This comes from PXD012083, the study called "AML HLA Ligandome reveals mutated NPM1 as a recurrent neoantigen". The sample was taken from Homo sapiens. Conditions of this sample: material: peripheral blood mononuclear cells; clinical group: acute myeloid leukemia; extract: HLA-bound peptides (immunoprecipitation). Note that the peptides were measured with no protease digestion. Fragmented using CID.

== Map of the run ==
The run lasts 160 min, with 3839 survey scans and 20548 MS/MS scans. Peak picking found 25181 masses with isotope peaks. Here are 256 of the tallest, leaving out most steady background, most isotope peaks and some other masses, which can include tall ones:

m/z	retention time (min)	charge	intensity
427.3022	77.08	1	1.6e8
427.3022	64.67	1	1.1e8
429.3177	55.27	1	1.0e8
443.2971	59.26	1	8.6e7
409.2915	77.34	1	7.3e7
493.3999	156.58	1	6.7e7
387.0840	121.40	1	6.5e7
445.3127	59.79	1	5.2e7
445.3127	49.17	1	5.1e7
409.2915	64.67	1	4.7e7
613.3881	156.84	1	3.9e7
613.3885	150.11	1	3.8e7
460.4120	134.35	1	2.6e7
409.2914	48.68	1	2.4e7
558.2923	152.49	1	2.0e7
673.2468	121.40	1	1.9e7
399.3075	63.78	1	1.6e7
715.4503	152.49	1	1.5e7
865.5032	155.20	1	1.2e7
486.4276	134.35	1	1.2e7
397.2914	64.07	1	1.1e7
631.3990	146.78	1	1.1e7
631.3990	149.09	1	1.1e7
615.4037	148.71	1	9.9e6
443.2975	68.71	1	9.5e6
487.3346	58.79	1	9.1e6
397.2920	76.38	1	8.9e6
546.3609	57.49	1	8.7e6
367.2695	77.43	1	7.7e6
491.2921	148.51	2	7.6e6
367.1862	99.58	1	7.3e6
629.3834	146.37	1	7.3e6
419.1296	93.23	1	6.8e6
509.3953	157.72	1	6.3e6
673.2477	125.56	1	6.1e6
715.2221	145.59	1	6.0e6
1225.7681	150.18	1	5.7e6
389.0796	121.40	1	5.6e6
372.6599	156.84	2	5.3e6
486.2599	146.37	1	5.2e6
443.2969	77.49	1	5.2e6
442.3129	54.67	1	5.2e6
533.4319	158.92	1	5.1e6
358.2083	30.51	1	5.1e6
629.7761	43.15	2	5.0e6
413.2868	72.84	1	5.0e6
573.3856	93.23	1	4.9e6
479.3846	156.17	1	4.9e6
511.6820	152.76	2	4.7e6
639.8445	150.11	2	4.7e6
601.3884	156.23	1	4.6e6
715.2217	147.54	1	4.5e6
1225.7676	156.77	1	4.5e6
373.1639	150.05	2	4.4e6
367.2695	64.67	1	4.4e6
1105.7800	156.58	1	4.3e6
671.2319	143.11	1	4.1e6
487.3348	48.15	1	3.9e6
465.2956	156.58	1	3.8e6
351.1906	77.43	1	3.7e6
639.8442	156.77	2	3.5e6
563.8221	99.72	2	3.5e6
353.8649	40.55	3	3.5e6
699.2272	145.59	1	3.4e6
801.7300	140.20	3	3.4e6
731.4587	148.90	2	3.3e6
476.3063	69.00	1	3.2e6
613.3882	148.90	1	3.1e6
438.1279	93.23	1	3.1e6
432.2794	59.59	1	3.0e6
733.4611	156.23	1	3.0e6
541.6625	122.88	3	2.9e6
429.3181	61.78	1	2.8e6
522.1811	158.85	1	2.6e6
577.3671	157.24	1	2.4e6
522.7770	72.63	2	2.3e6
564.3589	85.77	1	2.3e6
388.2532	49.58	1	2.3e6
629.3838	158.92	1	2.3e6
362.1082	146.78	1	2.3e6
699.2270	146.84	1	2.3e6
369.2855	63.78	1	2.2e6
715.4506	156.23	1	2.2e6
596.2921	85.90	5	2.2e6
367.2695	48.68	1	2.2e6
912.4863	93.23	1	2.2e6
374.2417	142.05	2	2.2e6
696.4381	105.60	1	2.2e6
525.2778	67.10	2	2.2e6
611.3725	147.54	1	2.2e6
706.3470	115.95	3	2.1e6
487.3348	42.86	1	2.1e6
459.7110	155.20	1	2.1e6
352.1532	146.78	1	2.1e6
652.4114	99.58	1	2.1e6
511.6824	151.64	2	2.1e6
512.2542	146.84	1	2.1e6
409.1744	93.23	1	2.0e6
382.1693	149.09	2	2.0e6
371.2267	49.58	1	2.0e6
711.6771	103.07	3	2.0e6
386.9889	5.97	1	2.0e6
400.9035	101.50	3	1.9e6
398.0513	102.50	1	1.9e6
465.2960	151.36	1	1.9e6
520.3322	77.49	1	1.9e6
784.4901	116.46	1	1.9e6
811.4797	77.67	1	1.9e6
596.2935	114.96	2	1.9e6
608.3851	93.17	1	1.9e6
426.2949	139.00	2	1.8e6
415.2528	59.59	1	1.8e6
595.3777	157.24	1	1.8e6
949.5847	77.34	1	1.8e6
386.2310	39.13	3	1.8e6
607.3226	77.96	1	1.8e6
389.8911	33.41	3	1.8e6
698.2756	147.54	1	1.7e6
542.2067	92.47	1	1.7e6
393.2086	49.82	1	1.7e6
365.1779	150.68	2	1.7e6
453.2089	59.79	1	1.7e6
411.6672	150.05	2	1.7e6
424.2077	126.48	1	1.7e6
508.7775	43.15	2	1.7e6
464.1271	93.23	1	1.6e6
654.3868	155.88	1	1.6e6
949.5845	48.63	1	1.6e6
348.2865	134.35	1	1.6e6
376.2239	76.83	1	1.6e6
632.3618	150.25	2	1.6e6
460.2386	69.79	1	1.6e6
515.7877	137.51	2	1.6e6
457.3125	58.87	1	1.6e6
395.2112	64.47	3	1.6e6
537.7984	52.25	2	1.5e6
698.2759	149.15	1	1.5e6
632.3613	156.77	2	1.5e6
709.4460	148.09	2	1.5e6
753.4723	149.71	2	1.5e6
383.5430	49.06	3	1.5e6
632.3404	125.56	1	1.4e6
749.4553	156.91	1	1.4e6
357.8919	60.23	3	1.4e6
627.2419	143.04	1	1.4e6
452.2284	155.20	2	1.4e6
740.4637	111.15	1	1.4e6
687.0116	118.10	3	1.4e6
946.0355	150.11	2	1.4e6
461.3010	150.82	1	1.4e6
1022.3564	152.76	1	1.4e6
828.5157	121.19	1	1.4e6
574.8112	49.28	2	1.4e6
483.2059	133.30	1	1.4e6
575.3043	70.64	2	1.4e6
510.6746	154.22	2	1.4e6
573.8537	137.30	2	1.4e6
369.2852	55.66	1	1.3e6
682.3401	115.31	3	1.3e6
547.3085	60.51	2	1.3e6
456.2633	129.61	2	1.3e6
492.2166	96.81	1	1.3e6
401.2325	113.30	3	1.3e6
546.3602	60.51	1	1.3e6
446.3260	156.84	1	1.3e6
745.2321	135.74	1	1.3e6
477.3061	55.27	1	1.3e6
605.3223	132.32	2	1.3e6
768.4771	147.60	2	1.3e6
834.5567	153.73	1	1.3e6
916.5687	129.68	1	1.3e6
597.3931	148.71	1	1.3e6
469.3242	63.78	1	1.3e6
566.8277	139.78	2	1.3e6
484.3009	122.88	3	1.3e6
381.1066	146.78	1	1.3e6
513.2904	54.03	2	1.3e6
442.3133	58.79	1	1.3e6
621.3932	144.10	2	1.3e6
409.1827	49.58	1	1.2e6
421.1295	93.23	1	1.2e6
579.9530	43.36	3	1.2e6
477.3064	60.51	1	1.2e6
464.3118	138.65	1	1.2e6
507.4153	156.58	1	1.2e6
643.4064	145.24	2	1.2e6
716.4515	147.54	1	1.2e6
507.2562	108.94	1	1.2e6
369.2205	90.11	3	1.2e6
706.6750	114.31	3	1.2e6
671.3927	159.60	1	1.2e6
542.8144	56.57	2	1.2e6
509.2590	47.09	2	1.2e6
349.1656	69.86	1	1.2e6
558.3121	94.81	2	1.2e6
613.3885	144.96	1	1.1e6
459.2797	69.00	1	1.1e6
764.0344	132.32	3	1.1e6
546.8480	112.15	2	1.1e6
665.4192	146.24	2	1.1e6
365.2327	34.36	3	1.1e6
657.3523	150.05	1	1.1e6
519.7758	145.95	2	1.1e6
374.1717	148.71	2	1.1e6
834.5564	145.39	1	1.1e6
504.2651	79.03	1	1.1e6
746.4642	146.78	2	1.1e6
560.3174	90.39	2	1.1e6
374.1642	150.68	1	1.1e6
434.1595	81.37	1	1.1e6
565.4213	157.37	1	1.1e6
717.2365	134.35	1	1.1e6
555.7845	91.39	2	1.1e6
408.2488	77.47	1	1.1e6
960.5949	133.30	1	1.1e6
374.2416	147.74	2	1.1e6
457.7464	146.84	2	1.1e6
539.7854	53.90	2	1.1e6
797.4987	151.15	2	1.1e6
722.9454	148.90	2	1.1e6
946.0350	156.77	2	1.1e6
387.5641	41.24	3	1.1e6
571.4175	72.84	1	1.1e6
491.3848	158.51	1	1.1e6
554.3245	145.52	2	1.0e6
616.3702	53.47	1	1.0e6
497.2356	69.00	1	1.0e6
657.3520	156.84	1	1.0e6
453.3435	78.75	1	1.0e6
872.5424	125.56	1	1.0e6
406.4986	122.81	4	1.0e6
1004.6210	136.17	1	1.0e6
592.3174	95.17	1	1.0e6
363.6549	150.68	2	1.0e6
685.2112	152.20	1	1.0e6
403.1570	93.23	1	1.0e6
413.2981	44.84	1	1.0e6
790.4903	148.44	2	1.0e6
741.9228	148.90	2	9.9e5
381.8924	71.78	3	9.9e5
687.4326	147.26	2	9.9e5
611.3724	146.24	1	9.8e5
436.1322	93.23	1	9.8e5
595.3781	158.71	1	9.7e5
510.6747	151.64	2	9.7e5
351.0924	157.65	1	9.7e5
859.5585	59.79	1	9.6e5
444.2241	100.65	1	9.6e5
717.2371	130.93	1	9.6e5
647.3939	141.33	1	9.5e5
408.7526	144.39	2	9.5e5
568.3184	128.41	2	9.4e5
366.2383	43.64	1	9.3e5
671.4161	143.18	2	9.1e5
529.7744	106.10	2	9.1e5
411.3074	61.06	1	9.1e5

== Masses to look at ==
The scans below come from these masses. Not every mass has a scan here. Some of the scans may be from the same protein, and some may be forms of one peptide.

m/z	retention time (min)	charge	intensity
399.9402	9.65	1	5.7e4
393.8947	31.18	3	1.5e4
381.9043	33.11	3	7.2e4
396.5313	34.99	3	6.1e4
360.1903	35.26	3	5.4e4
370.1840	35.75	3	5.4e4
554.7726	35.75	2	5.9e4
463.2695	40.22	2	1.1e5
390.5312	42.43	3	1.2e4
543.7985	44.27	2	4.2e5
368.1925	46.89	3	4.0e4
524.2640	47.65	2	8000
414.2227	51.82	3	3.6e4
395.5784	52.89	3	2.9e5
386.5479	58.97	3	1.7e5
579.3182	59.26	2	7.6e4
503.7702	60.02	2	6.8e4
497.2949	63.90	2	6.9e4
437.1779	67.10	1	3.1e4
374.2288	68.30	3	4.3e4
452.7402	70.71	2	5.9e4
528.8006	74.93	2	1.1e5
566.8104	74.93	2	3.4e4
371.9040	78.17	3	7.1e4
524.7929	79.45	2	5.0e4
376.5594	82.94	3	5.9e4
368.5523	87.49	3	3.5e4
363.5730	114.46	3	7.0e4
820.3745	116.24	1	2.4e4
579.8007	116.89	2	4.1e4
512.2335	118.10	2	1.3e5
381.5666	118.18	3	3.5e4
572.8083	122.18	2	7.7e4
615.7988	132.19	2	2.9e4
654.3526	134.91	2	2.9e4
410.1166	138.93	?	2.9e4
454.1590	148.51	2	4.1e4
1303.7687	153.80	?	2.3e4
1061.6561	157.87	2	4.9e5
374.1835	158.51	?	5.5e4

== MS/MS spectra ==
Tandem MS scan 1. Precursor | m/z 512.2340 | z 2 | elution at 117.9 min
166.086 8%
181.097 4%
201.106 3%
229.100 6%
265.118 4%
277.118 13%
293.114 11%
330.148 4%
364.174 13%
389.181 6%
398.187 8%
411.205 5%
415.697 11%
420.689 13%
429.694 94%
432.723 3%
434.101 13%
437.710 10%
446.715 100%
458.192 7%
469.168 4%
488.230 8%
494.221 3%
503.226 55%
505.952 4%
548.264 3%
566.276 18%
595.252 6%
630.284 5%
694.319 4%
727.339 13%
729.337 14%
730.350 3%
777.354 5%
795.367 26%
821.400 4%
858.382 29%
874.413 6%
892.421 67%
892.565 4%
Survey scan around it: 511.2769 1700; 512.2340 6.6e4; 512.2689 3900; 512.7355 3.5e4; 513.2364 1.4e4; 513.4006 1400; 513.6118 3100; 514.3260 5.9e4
Leading candidate: MPTVHYEF
Reliability: almost certain
Other candidates: n/a
Fragment assignments: 166.086 is y1, 458.192 is y3, 595.252 is y4, 694.319 is y5, 795.367 is y6, 398.187 is y6^2, 892.421 is y7, 446.715 is y7^2, 229.100 is b2, 330.148 is b3, 566.276 is b5, 729.337 is b6, 858.382 is b7, 429.694 is b7^2, 277.118 is y2-H2O, 777.354 is y6-H2O, 389.181 is y6-H2O^2, 874.413 is y7-H2O, 437.710 is y7-H2O^2, 411.205 is b4-H2O, 548.264 is b5-H2O, 420.689 is b7-H2O^2, 201.106 is a2, 503.226 is precursor-H2O^2, 265.118 is int(YE-CO), 293.114 is int(YE), 727.339 is int(PTVHYE)

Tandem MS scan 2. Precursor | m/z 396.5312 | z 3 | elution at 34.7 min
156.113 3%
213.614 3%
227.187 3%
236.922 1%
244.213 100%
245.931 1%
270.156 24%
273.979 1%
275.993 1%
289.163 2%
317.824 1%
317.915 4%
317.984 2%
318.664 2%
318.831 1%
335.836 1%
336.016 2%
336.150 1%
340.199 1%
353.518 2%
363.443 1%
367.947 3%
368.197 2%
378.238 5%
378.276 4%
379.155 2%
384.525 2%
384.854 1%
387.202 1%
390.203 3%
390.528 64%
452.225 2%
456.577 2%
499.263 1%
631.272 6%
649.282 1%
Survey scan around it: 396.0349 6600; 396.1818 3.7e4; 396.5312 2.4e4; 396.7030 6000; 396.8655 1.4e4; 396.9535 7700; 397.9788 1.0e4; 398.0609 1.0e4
Leading candidate: EFKEDIHNR
Reliability: highly likely
Other candidates: n/a
Fragment assignments: 289.163 is y2, 213.614 is y3^2, 270.156 is y4^2, 353.518 is y8^3, 649.282 is b5, 318.664 is y5-H2O^2, 387.202 is b3-H2O, 631.272 is b5-H2O, 390.528 is precursor-H2O^3

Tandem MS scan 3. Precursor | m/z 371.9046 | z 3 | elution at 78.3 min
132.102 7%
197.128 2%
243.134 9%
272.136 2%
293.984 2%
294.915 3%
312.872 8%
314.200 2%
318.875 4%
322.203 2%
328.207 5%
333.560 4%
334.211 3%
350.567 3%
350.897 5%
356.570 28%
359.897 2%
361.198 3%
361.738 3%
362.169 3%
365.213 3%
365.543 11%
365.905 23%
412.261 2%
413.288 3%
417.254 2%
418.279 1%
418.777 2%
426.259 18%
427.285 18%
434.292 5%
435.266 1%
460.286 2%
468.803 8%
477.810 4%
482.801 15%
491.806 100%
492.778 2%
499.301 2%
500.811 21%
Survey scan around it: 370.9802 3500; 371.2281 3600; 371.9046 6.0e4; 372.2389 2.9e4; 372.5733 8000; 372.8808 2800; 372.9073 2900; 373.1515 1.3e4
Leading candidate: DRVKKIIEL
Reliability: more likely than not
Other candidates: LTRQKELLL - less likely
Fragment assignments, taking the likeliest candidate: 132.102 is y1, 333.560 is y8^3, 272.136 is b2, 499.301 is b4, 314.200 is b5^2, 427.285 is b7^2, 491.806 is b8^2, 243.134 is y2-H2O, 361.738 is b6-H2O^2, 418.279 is b7-H2O^2, 482.801 is b8-H2O^2, 365.905 is precursor-H2O^3

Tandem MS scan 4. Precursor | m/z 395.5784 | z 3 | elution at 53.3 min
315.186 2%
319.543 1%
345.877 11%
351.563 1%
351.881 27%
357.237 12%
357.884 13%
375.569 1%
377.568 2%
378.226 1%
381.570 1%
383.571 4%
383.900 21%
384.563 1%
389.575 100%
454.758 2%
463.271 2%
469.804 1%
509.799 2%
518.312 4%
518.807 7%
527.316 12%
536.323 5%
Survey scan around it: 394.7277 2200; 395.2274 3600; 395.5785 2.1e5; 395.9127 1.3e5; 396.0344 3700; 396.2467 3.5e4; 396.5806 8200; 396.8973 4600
Leading candidate: DRRERVLKL
Reliability: highly likely
Other candidates: n/a
Fragment assignments: 357.237 is y8^3, 463.271 is b7^2, 527.316 is b8^2, 454.758 is b7-NH3^2, 518.312 is b8-H2O^2, 518.807 is b8-NH3^2, 389.575 is precursor-H2O^3

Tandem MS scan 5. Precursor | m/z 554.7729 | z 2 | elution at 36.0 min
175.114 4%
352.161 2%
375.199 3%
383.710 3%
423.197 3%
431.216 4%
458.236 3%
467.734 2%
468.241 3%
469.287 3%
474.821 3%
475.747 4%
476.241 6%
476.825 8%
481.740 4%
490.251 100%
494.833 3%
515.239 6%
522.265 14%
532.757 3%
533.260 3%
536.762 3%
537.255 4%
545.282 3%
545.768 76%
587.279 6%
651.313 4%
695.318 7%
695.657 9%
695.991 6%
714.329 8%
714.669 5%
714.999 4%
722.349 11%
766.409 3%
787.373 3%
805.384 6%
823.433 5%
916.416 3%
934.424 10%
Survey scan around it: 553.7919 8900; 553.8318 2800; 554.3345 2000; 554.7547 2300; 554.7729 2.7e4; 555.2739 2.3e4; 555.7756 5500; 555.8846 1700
Leading candidate: ETRAEFAER
Reliability: almost certain
Other candidates: n/a
Fragment assignments: 375.199 is y3, 522.265 is y4, 651.313 is y5, 722.349 is y6, 490.251 is y8^2, 458.236 is b4, 587.279 is b5, 805.384 is b7, 934.424 is b8, 431.216 is y7-NH3^2, 481.740 is y8-NH3^2, 787.373 is b7-H2O, 916.416 is b8-H2O, 545.768 is precursor-H2O^2

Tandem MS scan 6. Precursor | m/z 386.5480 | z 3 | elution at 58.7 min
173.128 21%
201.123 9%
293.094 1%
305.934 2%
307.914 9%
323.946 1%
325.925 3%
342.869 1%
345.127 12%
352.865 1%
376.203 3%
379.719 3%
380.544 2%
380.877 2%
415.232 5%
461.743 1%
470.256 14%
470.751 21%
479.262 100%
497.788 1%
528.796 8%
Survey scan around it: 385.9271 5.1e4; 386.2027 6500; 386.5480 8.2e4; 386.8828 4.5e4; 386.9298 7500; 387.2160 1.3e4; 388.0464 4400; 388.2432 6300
Leading candidate: TVQTVRYKY
Reliability: highly likely
Other candidates: n/a
Fragment assignments: 415.232 is y6^2, 479.262 is y7^2, 528.796 is y8^2, 352.865 is y8^3, 201.123 is b2, 470.256 is y7-H2O^2, 470.751 is y7-NH3^2, 173.128 is a2, 380.544 is precursor-H2O^3, 380.877 is precursor-NH3^3

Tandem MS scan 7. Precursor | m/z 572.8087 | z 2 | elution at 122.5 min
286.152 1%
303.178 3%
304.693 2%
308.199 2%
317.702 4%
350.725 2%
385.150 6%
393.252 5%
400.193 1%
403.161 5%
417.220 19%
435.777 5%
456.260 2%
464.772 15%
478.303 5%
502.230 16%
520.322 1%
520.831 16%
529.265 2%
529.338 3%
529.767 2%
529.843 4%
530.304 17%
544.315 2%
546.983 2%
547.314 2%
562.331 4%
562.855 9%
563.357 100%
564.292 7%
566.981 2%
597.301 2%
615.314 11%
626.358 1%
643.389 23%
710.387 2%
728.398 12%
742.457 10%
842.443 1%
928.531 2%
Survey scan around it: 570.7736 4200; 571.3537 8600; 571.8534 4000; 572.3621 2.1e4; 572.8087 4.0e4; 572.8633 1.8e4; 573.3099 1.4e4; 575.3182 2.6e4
Leading candidate: DTWVLLNQR
Reliability: almost certain
Other candidates: n/a
Fragment assignments: 303.178 is y2, 417.220 is y3, 530.304 is y4, 643.389 is y5, 742.457 is y6, 928.531 is y7, 464.772 is y7^2, 403.161 is b3, 502.230 is b4, 615.314 is b5, 728.398 is b6, 842.443 is b7, 286.152 is y2-NH3, 400.193 is y3-NH3, 626.358 is y5-NH3, 456.260 is y7-NH3^2, 385.150 is b3-H2O, 597.301 is b5-H2O, 710.387 is b6-H2O, 564.292 is precursor-NH3^2

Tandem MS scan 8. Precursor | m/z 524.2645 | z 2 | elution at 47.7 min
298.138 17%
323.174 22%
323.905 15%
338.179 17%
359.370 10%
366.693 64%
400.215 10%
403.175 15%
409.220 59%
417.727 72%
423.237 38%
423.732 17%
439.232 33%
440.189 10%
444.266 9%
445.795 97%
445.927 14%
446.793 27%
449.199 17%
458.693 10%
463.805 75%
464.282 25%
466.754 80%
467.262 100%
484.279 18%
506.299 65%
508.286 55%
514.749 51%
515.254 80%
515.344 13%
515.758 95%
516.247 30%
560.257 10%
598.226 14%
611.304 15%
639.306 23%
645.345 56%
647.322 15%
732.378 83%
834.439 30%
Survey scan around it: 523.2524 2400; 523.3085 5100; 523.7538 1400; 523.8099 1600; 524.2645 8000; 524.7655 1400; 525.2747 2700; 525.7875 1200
Leading candidate: DSISHVAYR
Reliability: almost certain
Other candidates: n/a
Fragment assignments: 338.179 is y2, 409.220 is y3, 508.286 is y4, 645.345 is y5, 323.174 is y5^2, 732.378 is y6, 366.693 is y6^2, 423.237 is y7^2, 466.754 is y8^2, 403.175 is b4, 639.306 is b6, 298.138 is b3-H2O, 515.254 is precursor-H2O^2, 515.758 is precursor-NH3^2

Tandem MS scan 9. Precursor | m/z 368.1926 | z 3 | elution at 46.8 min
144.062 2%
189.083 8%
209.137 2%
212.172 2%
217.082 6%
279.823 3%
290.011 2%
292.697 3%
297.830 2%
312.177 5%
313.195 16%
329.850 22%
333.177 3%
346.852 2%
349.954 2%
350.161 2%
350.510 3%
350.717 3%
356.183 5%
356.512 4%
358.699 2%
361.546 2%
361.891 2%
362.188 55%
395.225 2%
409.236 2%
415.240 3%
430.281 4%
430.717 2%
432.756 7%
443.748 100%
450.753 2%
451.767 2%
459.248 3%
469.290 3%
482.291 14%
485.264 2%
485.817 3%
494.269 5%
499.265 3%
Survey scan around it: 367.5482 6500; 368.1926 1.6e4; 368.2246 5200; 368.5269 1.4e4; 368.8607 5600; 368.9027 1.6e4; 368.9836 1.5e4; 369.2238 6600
Leading candidate: DTGEKLFHR
Reliability: almost certain
Other candidates: n/a
Fragment assignments: 312.177 is y2, 459.248 is y3, 350.717 is y5^2, 415.240 is y6^2, 443.748 is y7^2, 494.269 is y8^2, 329.850 is y8^3, 217.082 is b2, 485.264 is y8-H2O^2, 362.188 is precursor-H2O^3

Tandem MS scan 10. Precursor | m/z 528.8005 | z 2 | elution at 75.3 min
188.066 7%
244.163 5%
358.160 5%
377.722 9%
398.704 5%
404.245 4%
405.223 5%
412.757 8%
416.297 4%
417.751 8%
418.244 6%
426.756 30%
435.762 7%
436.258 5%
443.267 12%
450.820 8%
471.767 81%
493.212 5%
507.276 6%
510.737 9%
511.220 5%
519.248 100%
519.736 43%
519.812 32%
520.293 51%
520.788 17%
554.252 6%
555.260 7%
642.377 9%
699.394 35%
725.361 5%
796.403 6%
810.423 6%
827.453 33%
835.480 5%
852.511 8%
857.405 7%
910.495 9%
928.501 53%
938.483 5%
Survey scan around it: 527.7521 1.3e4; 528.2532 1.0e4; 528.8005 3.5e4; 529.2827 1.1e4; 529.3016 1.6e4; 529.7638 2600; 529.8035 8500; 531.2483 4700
Leading candidate: KTQGPRALW
Reliability: almost certain
Other candidates: n/a
Fragment assignments: 642.377 is y5, 699.394 is y6, 827.453 is y7, 928.501 is y8, 852.511 is b8, 426.756 is b8^2, 810.423 is y7-NH3, 910.495 is y8-H2O, 835.480 is b8-NH3, 417.751 is b8-H2O^2, 418.244 is b8-NH3^2, 520.293 is precursor-NH3^2

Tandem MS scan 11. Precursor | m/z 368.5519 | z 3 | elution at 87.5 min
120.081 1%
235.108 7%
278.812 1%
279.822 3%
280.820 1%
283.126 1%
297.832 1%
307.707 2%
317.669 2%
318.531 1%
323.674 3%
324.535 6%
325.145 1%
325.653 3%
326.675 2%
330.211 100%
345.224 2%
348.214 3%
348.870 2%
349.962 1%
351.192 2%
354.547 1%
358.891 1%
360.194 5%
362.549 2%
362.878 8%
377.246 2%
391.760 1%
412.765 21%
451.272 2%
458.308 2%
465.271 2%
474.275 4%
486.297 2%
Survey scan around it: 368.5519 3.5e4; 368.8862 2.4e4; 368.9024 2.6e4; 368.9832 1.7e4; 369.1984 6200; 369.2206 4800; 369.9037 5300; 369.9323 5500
Leading candidate: DFARRLGLR
Reliability: almost certain
Other candidates: n/a
Fragment assignments: 345.224 is y3, 458.308 is y4, 307.707 is y5^2, 330.211 is y8^3, 323.674 is b5^2, 465.271 is b8^2, 377.246 is y6-NH3^2, 412.765 is y7-NH3^2, 486.297 is y8-NH3^2, 235.108 is a2, 362.549 is precursor-H2O^3, 362.878 is precursor-NH3^3, 120.081 is imm. F

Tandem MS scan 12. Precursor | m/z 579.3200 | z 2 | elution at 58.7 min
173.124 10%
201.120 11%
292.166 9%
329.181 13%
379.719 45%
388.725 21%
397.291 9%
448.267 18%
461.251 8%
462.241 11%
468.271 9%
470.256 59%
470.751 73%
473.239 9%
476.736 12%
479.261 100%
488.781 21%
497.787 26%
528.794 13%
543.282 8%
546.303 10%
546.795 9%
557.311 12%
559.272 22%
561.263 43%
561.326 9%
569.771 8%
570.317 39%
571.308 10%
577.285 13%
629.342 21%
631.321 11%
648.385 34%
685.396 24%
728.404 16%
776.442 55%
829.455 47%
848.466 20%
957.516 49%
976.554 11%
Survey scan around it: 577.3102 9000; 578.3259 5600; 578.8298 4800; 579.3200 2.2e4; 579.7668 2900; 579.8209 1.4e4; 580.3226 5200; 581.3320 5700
Same neutral mass as scan 6, at another charge and at about the same time. The peaks in common include that scan's b2, y7^2 and y8^2.
Leading candidate: TVQTVRYKY
Reliability: almost certain
Other candidates: n/a
Fragment assignments: 473.239 is y3, 629.342 is y4, 728.404 is y5, 829.455 is y6, 957.516 is y7, 479.261 is y7^2, 528.794 is y8^2, 201.120 is b2, 329.181 is b3, 685.396 is b6, 848.466 is b7, 976.554 is b8, 488.781 is b8^2, 292.166 is y2-H2O, 470.256 is y7-H2O^2, 470.751 is y7-NH3^2, 570.317 is precursor-H2O^2, 448.267 is int(RYK)

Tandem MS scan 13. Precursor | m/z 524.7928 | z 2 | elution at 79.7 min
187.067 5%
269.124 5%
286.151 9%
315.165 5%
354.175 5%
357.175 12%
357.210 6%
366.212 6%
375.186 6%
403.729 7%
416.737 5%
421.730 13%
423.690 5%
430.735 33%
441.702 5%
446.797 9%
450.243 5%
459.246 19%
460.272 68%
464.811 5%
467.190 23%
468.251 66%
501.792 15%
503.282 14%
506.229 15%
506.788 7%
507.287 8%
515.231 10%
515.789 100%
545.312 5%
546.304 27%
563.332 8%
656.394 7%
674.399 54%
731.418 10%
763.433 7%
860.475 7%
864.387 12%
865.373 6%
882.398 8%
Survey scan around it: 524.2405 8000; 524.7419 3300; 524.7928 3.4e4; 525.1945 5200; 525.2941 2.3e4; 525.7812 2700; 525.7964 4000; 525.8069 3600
Leading candidate: ERFLKGEGL
Reliability: almost certain
Other candidates: n/a
Fragment assignments: 375.186 is y4, 503.282 is y5, 763.433 is y7, 460.272 is y8^2, 286.151 is b2, 546.304 is b4, 674.399 is b5, 731.418 is b6, 366.212 is b6^2, 430.735 is b7^2, 459.246 is b8^2, 357.175 is y4-H2O, 269.124 is b2-NH3, 656.394 is b5-H2O, 357.210 is b6-H2O^2, 421.730 is b7-H2O^2, 450.243 is b8-H2O^2, 515.789 is precursor-H2O^2, 315.165 is int(KGE)

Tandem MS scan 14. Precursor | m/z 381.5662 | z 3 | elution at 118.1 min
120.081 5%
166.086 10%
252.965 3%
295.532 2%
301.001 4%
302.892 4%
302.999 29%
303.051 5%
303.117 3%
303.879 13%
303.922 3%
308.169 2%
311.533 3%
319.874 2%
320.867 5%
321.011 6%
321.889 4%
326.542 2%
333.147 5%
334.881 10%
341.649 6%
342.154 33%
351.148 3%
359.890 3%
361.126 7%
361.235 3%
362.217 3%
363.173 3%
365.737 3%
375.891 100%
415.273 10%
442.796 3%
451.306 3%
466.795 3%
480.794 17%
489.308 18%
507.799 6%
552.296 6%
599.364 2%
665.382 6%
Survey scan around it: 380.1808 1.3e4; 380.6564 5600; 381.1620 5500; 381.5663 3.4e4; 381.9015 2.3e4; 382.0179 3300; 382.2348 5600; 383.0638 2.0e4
Leading candidate: KLHVLRVMF
Reliability: almost certain
Other candidates: n/a
Fragment assignments: 166.086 is y1, 552.296 is y4, 665.382 is y5, 507.799 is y8^2, 489.308 is b8^2, 361.235 is b3-H2O, 362.217 is b3-NH3, 365.737 is b6-NH3^2, 415.273 is b7-NH3^2, 480.794 is b8-NH3^2, 375.891 is precursor-NH3^3, 120.081 is imm. F

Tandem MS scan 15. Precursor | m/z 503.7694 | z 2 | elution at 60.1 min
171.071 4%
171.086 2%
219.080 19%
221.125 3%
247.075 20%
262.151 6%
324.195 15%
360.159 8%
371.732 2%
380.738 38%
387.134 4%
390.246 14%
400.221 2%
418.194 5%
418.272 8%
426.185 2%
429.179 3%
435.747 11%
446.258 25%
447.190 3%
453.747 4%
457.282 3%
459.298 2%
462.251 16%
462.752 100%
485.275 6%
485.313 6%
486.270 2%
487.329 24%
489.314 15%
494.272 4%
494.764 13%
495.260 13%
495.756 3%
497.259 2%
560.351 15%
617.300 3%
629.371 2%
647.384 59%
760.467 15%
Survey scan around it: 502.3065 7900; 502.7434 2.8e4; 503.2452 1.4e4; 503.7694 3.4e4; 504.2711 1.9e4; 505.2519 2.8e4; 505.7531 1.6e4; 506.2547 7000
Leading candidate: DMISAVKSR
Reliability: almost certain
Other candidates: n/a
Fragment assignments: 262.151 is y2, 390.246 is y3, 489.314 is y4, 560.351 is y5, 647.384 is y6, 324.195 is y6^2, 760.467 is y7, 380.738 is y7^2, 446.258 is y8^2, 247.075 is b2, 360.159 is b3, 447.190 is b4, 617.300 is b6, 629.371 is y6-H2O, 371.732 is y7-H2O^2, 429.179 is b4-H2O, 219.080 is a2, 494.764 is precursor-H2O^2, 495.260 is precursor-NH3^2

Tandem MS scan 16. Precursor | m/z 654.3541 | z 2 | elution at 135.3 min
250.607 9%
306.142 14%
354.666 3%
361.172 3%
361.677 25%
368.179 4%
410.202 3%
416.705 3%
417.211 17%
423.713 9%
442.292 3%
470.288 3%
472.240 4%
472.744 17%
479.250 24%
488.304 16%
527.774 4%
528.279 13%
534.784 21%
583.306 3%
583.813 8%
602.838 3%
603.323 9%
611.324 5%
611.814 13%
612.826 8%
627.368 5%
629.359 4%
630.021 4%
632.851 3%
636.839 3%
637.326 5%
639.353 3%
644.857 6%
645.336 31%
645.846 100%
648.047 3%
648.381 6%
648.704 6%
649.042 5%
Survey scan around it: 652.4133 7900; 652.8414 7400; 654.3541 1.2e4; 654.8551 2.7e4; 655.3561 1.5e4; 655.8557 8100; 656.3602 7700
Leading candidate: no reliable match

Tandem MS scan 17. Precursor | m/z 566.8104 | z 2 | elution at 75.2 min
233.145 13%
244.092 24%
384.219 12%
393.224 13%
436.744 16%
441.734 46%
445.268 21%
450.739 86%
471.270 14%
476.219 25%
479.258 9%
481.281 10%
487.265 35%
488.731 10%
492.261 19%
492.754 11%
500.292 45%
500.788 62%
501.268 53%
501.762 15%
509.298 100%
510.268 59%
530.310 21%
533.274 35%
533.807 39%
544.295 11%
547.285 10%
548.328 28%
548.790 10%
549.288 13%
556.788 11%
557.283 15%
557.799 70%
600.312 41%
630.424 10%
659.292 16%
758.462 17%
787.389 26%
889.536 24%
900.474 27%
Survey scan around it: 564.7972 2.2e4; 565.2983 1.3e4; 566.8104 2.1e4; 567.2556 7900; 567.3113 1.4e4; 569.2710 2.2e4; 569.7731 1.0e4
Leading candidate: DQMQRKLTL
Reliability: almost certain
Other candidates: n/a
Fragment assignments: 630.424 is y5, 889.536 is y7, 445.268 is y7^2, 509.298 is y8^2, 244.092 is b2, 659.292 is b5, 787.389 is b6, 900.474 is b7, 450.739 is b7^2, 501.268 is b8^2, 500.292 is y8-H2O^2, 500.788 is y8-NH3^2, 441.734 is b7-H2O^2, 492.261 is b8-H2O^2, 492.754 is b8-NH3^2, 557.799 is precursor-H2O^2

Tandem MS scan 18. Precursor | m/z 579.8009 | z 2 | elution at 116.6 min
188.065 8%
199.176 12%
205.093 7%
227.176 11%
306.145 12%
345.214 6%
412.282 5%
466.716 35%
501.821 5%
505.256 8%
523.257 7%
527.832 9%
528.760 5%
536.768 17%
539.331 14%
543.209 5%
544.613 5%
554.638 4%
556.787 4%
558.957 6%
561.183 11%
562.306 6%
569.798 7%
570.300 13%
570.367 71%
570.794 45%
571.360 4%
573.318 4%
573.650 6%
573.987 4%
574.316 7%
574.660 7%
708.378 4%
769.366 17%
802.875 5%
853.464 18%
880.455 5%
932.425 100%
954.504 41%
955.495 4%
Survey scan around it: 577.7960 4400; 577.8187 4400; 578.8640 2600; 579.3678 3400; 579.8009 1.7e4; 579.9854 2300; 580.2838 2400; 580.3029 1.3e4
Leading candidate: ILYGRSYTW
Reliability: almost certain
Other candidates: n/a
Fragment assignments: 306.145 is y2, 769.366 is y6, 932.425 is y7, 466.716 is y7^2, 523.257 is y8^2, 227.176 is b2, 853.464 is b7, 954.504 is b8, 570.794 is precursor-H2O^2

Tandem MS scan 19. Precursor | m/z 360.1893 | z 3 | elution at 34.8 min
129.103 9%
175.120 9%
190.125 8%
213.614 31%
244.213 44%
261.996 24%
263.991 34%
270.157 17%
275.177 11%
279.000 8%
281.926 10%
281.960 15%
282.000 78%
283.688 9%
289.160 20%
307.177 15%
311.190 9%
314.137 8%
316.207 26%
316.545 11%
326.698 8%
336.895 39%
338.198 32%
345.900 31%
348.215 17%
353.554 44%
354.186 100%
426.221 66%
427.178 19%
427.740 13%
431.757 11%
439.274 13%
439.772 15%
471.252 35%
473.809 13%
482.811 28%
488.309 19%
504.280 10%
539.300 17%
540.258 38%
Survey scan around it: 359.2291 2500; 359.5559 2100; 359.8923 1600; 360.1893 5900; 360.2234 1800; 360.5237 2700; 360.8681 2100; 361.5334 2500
Leading candidate: HSMALIHNR
Reliability: almost certain
Other candidates: n/a
Fragment assignments: 175.120 is y1, 289.160 is y2, 426.221 is y3, 213.614 is y3^2, 539.300 is y4, 270.157 is y4^2, 326.698 is y5^2, 427.740 is y7^2, 471.252 is y8^2, 427.178 is b4, 540.258 is b5, 354.186 is precursor-H2O^3

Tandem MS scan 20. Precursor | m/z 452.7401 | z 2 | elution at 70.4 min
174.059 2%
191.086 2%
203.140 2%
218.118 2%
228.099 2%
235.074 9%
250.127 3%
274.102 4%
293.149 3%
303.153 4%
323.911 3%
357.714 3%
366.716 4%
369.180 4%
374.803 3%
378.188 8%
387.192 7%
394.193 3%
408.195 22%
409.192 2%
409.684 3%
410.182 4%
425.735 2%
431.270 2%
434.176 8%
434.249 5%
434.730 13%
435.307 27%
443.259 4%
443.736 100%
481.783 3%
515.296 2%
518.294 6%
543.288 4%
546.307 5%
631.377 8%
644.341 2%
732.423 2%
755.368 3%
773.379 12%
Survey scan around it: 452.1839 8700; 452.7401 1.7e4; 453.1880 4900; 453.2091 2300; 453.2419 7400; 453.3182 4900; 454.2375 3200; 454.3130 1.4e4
Leading candidate: DGTLRTEL
Reliability: highly likely
Other candidates: DGTLRETL - less likely
Fragment assignments, taking the likeliest candidate: 518.294 is y4, 631.377 is y5, 732.423 is y6, 366.716 is y6^2, 274.102 is b3, 387.192 is b4, 543.288 is b5, 644.341 is b6, 773.379 is b7, 357.714 is y6-H2O^2, 369.180 is b4-H2O, 755.368 is b7-H2O, 378.188 is b7-H2O^2, 515.296 is a5, 443.736 is precursor-H2O^2

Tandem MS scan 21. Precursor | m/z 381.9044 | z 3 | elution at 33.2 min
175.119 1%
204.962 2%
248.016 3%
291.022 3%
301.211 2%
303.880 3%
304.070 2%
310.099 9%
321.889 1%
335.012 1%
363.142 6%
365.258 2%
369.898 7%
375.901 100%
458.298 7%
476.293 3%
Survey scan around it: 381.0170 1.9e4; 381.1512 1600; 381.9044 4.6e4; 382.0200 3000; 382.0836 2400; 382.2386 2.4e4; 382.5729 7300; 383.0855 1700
Leading candidate: EVWKGIKKR
Reliability: almost certain
Other candidates: n/a
Fragment assignments: 175.119 is y1, 301.211 is y5^2, 365.258 is y6^2, 458.298 is y7^2, 476.293 is b8-H2O^2, 375.901 is precursor-H2O^3

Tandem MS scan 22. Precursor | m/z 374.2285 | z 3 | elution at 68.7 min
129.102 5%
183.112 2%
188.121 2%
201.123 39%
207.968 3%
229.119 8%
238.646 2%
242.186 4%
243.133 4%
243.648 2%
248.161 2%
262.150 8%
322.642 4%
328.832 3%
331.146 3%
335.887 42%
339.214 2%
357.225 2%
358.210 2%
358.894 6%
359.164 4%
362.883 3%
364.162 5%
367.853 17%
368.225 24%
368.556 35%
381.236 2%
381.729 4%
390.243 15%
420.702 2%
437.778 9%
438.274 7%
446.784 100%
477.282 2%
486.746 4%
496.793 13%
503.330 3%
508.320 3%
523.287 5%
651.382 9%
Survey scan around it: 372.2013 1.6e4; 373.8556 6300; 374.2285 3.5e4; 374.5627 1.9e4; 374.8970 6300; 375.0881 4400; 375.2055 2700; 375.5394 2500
Leading candidate: DLLKKFQTK
Reliability: almost certain
Other candidates: n/a
Fragment assignments: 248.161 is y2, 523.287 is y4, 262.150 is y4^2, 651.382 is y5, 390.243 is y6^2, 446.784 is y7^2, 503.330 is y8^2, 335.887 is y8^3, 229.119 is b2, 129.102 is y1-H2O, 358.210 is y3-H2O, 381.236 is y6-H2O^2, 381.729 is y6-NH3^2, 437.778 is y7-H2O^2, 438.274 is y7-NH3^2, 201.123 is a2, 368.225 is precursor-H2O^3, 368.556 is precursor-NH3^3, 242.186 is int(LK)

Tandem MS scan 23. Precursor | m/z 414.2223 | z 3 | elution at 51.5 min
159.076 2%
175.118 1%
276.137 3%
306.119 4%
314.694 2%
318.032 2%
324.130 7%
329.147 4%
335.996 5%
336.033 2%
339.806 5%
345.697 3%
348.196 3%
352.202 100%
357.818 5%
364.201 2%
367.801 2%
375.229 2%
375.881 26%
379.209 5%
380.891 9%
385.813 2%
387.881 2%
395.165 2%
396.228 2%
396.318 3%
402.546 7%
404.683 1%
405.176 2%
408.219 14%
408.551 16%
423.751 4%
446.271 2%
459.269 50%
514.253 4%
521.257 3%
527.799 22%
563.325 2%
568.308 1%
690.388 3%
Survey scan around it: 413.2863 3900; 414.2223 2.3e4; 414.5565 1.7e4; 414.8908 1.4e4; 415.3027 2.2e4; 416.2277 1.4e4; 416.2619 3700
Leading candidate: DAHARPFGTIR
Reliability: almost certain
Other candidates: n/a
Fragment assignments: 175.118 is y1, 446.271 is y4, 690.388 is y6, 345.697 is y6^2, 423.751 is y7^2, 459.269 is y8^2, 527.799 is y9^2, 352.202 is y9^3, 375.881 is y10^3, 324.130 is b3, 395.165 is b4, 276.137 is b5^2, 306.119 is b3-H2O, 159.076 is a2, 408.219 is precursor-H2O^3, 408.551 is precursor-NH3^3

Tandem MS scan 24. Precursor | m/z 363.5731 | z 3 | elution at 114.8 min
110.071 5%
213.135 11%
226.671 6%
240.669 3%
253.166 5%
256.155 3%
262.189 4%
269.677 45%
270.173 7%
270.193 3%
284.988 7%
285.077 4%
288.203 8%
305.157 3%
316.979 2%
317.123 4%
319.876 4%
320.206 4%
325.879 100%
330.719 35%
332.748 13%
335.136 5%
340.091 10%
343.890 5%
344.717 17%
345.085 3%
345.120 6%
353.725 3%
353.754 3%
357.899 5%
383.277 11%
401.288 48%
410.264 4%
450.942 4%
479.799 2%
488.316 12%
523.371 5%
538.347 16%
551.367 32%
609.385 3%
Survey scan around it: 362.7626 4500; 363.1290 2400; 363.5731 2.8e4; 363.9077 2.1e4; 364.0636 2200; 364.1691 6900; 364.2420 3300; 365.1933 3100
Leading candidate: IRLPAHLRL
Reliability: almost certain
Other candidates: n/a
Fragment assignments: 288.203 is y2, 401.288 is y3, 538.347 is y4, 269.677 is y4^2, 609.385 is y5, 353.725 is y6^2, 410.264 is y7^2, 488.316 is y8^2, 325.879 is y8^3, 270.193 is b2, 383.277 is b3, 240.669 is b4^2, 551.367 is b5, 344.717 is b6^2, 479.799 is y8-NH3^2, 253.166 is b2-NH3, 523.371 is a5, 357.899 is precursor-NH3^3, 110.071 is imm. H

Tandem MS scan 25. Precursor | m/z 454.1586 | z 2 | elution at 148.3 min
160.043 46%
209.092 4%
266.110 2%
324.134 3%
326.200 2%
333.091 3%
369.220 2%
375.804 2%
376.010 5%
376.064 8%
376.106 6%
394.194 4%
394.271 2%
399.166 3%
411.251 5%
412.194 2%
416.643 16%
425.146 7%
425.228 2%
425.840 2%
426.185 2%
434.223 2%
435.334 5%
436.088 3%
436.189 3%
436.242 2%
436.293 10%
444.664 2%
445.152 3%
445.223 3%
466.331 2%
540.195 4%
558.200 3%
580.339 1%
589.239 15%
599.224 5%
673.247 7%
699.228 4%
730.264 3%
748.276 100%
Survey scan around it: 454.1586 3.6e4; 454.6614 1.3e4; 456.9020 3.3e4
Leading candidate: no peptide assigned

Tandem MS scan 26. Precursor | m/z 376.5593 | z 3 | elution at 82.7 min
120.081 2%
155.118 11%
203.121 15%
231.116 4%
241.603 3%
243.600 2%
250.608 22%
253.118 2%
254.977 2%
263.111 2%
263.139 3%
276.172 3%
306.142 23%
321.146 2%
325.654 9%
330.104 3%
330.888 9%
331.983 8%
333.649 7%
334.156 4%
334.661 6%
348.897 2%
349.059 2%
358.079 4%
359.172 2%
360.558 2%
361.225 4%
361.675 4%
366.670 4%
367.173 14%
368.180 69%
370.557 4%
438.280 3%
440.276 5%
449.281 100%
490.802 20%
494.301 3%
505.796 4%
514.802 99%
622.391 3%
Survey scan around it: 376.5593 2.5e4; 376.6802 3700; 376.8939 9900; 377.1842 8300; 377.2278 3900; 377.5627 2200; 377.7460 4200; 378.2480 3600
Leading candidate: VMFKKIKSF
Reliability: almost certain
Other candidates: n/a
Fragment assignments: 253.118 is y2, 494.301 is y4, 622.391 is y5, 449.281 is y7^2, 514.802 is y8^2, 231.116 is b2, 438.280 is b7^2, 440.276 is y7-H2O^2, 505.796 is y8-H2O^2, 203.121 is a2, 370.557 is precursor-H2O^3, 276.172 is int(FK), 120.081 is imm. F

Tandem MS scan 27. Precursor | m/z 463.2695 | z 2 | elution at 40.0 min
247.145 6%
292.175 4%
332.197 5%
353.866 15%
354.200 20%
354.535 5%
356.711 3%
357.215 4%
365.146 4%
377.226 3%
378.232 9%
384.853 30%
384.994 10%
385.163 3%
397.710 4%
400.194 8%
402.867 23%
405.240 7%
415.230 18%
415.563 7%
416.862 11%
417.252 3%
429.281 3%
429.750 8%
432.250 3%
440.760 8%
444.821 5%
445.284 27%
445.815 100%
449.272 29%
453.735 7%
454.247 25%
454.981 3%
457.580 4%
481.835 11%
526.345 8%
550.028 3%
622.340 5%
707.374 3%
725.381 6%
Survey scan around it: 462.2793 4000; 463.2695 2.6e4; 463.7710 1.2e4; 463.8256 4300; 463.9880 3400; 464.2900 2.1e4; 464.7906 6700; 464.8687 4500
Leading candidate: no peptide assigned

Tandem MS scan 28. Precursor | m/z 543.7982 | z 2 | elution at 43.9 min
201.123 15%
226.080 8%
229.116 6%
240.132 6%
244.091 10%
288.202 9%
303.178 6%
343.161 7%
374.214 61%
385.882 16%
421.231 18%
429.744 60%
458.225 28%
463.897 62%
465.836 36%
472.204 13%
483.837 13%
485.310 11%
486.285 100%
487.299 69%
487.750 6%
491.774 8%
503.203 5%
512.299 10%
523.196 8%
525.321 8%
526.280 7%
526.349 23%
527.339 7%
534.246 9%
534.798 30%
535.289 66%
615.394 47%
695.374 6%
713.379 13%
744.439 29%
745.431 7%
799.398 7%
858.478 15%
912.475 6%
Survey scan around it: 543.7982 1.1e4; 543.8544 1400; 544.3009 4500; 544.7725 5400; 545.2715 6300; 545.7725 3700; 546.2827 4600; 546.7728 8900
Leading candidate: DLNEKIAQR
Reliability: almost certain
Other candidates: n/a
Fragment assignments: 303.178 is y2, 374.214 is y3, 487.299 is y4, 615.394 is y5, 744.439 is y6, 858.478 is y7, 429.744 is y7^2, 486.285 is y8^2, 229.116 is b2, 343.161 is b3, 472.204 is b4, 713.379 is b6, 912.475 is b8, 421.231 is y7-NH3^2, 695.374 is b6-H2O, 201.123 is a2, 534.798 is precursor-H2O^2, 535.289 is precursor-NH3^2, 244.091 is int(NE)

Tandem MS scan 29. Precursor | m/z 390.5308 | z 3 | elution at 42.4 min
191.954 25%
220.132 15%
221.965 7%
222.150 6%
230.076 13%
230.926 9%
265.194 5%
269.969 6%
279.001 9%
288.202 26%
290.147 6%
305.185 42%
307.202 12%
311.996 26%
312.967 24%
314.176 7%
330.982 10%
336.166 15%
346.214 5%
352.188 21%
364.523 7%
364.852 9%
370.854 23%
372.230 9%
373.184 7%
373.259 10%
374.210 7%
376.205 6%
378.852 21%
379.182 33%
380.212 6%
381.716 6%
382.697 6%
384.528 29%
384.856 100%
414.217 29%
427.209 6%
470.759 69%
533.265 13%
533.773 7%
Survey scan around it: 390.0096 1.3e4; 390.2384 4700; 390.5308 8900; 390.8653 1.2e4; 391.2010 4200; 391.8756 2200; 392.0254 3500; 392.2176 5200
Leading candidate: DNLRPFHDR
Reliability: almost certain
Other candidates: n/a
Fragment assignments: 290.147 is y2, 427.209 is y3, 336.166 is y5^2, 414.217 is y6^2, 470.759 is y7^2, 314.176 is y7^3, 352.188 is y8^3, 230.076 is b2, 384.528 is precursor-H2O^3, 384.856 is precursor-NH3^3

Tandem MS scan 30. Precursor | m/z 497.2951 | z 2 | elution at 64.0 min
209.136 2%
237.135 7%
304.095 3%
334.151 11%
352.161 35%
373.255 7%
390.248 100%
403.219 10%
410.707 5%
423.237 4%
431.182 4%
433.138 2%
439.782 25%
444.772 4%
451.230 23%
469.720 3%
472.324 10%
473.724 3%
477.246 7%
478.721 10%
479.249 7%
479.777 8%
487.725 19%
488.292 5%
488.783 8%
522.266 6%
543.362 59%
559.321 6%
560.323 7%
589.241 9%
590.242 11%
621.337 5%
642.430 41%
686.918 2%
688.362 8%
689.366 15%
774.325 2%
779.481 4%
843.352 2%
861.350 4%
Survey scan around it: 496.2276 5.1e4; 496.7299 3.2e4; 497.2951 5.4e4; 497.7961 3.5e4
Leading candidate: DVHVAVVVR
Reliability: almost certain
Other candidates: n/a
Fragment assignments: 373.255 is y3, 472.324 is y4, 543.362 is y5, 642.430 is y6, 779.481 is y7, 390.248 is y7^2, 439.782 is y8^2, 352.161 is b3, 451.230 is b4, 522.266 is b5, 621.337 is b6, 334.151 is b3-H2O, 423.237 is a4, 488.292 is precursor-H2O^2, 488.783 is precursor-NH3^2, 237.135 is int(VH)
Probably mixed in: DGMERPSSL, charge 2, m/z 496.23; its peaks: 304.095 is b3, 403.219 is y4, 433.138 is b4, 559.321 is y5, 589.241 is b5, 688.362 is y6

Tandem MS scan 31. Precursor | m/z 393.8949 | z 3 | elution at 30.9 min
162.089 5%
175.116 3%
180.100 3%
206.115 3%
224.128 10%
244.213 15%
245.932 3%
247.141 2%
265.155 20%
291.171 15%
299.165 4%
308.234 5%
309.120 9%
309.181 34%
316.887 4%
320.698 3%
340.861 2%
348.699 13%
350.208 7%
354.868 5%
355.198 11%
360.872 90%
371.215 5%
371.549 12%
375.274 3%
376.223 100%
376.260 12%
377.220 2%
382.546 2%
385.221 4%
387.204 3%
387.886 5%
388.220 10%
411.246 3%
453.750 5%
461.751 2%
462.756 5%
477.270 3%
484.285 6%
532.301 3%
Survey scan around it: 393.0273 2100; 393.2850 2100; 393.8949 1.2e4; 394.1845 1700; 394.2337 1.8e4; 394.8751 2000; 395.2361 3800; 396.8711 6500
Leading candidate: VRLDREHRV
Reliability: highly likely
Other candidates: n/a
Fragment assignments: 411.246 is y3, 348.699 is y5^2, 462.756 is y7^2, 360.872 is y8^3, 484.285 is b4, 320.698 is b5^2, 385.221 is b6^2, 453.750 is b7^2, 532.301 is y8-NH3^2, 387.886 is precursor-H2O^3, 388.220 is precursor-NH3^3

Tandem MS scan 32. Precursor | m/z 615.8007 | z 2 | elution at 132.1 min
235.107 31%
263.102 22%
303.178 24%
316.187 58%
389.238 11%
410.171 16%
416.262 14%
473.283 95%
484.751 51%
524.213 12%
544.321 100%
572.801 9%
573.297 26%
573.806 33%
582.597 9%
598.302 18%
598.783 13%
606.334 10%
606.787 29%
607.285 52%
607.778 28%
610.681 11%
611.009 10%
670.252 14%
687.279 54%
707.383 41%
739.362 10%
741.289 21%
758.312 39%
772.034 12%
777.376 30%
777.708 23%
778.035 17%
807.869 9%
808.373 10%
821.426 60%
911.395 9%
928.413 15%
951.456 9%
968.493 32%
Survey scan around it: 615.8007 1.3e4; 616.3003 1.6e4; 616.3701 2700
Leading candidate: DFFNYAGLQR
Reliability: almost certain
Other candidates: n/a
Fragment assignments: 303.178 is y2, 416.262 is y3, 473.283 is y4, 544.321 is y5, 707.383 is y6, 821.426 is y7, 968.493 is y8, 484.751 is y8^2, 263.102 is b2, 410.171 is b3, 524.213 is b4, 687.279 is b5, 758.312 is b6, 928.413 is b8, 670.252 is b5-NH3, 741.289 is b6-NH3, 911.395 is b8-NH3, 235.107 is a2, 606.787 is precursor-H2O^2, 607.285 is precursor-NH3^2

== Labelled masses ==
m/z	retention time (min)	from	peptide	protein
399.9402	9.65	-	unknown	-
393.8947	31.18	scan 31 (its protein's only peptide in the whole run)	VRLDREHRV	CLPTM1 (rests on one peptide)
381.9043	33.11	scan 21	EVWKGIKKR	TSR3
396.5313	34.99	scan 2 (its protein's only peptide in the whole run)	EFKEDIHNR	TCEAL9 (rests on one peptide)
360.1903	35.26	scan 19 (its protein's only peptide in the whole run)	HSMALIHNR	MCM4 (rests on one peptide)
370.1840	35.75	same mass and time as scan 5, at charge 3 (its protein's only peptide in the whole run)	ETRAEFAER	TPM3 (or a close relative) (rests on one peptide)
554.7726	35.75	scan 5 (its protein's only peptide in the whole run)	ETRAEFAER	TPM3 (or a close relative) (rests on one peptide)
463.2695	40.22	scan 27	unknown	-
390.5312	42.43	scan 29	DNLRPFHDR	DOCK2
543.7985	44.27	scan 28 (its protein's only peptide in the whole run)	DLNEKIAQR	MRTFA (or a close relative) (rests on one peptide)
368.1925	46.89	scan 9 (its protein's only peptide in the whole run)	DTGEKLFHR	CWF19L1 (rests on one peptide)
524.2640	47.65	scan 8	DSISHVAYR	TRRAP
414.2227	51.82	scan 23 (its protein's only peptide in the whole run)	DAHARPFGTIR	TREX1 (rests on one peptide)
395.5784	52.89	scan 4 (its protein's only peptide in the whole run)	DRRERVLKL	EAF2 (rests on one peptide)
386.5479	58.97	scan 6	TVQTVRYKY	SPART
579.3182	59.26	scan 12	TVQTVRYKY	SPART
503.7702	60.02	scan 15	DMISAVKSR	BAZ1B
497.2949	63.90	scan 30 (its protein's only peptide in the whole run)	DVHVAVVVR	ENOPH1 (rests on one peptide)
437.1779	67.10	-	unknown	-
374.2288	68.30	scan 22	DLLKKFQTK	GTF2F1
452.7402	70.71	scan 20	DGTLRTEL	MYO18A
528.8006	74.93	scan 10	KTQGPRALW	SLC25A46
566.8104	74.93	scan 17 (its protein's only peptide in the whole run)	DQMQRKLTL	NUDCD2 (rests on one peptide)
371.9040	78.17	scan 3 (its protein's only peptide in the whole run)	DRVKKIIEL (uncertain)	CCT6A, if the peptide is right (rests on one peptide)
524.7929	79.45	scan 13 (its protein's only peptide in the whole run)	ERFLKGEGL	CTNNBL1 (rests on one peptide)
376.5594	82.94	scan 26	VMFKKIKSF	TXNIP
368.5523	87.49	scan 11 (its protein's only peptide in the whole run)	DFARRLGLR	ZMYM2 (rests on one peptide)
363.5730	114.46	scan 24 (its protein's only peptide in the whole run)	IRLPAHLRL	ETV6 (rests on one peptide)
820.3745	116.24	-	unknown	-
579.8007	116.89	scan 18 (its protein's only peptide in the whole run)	ILYGRSYTW	APOBEC3B (or a close relative) (rests on one peptide)
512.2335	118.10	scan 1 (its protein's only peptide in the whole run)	MPTVHYEF	ACTL6A (rests on one peptide)
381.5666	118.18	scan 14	KLHVLRVMF	NCBP1
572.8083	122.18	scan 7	DTWVLLNQR	APOBEC3G
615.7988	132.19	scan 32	DFFNYAGLQR	GUSB
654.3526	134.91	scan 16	unknown	-
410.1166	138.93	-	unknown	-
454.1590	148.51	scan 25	unknown	-
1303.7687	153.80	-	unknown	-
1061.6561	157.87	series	likely a PEG-type polymer or detergent, one of a series 44.026 Da apart in neutral mass	-
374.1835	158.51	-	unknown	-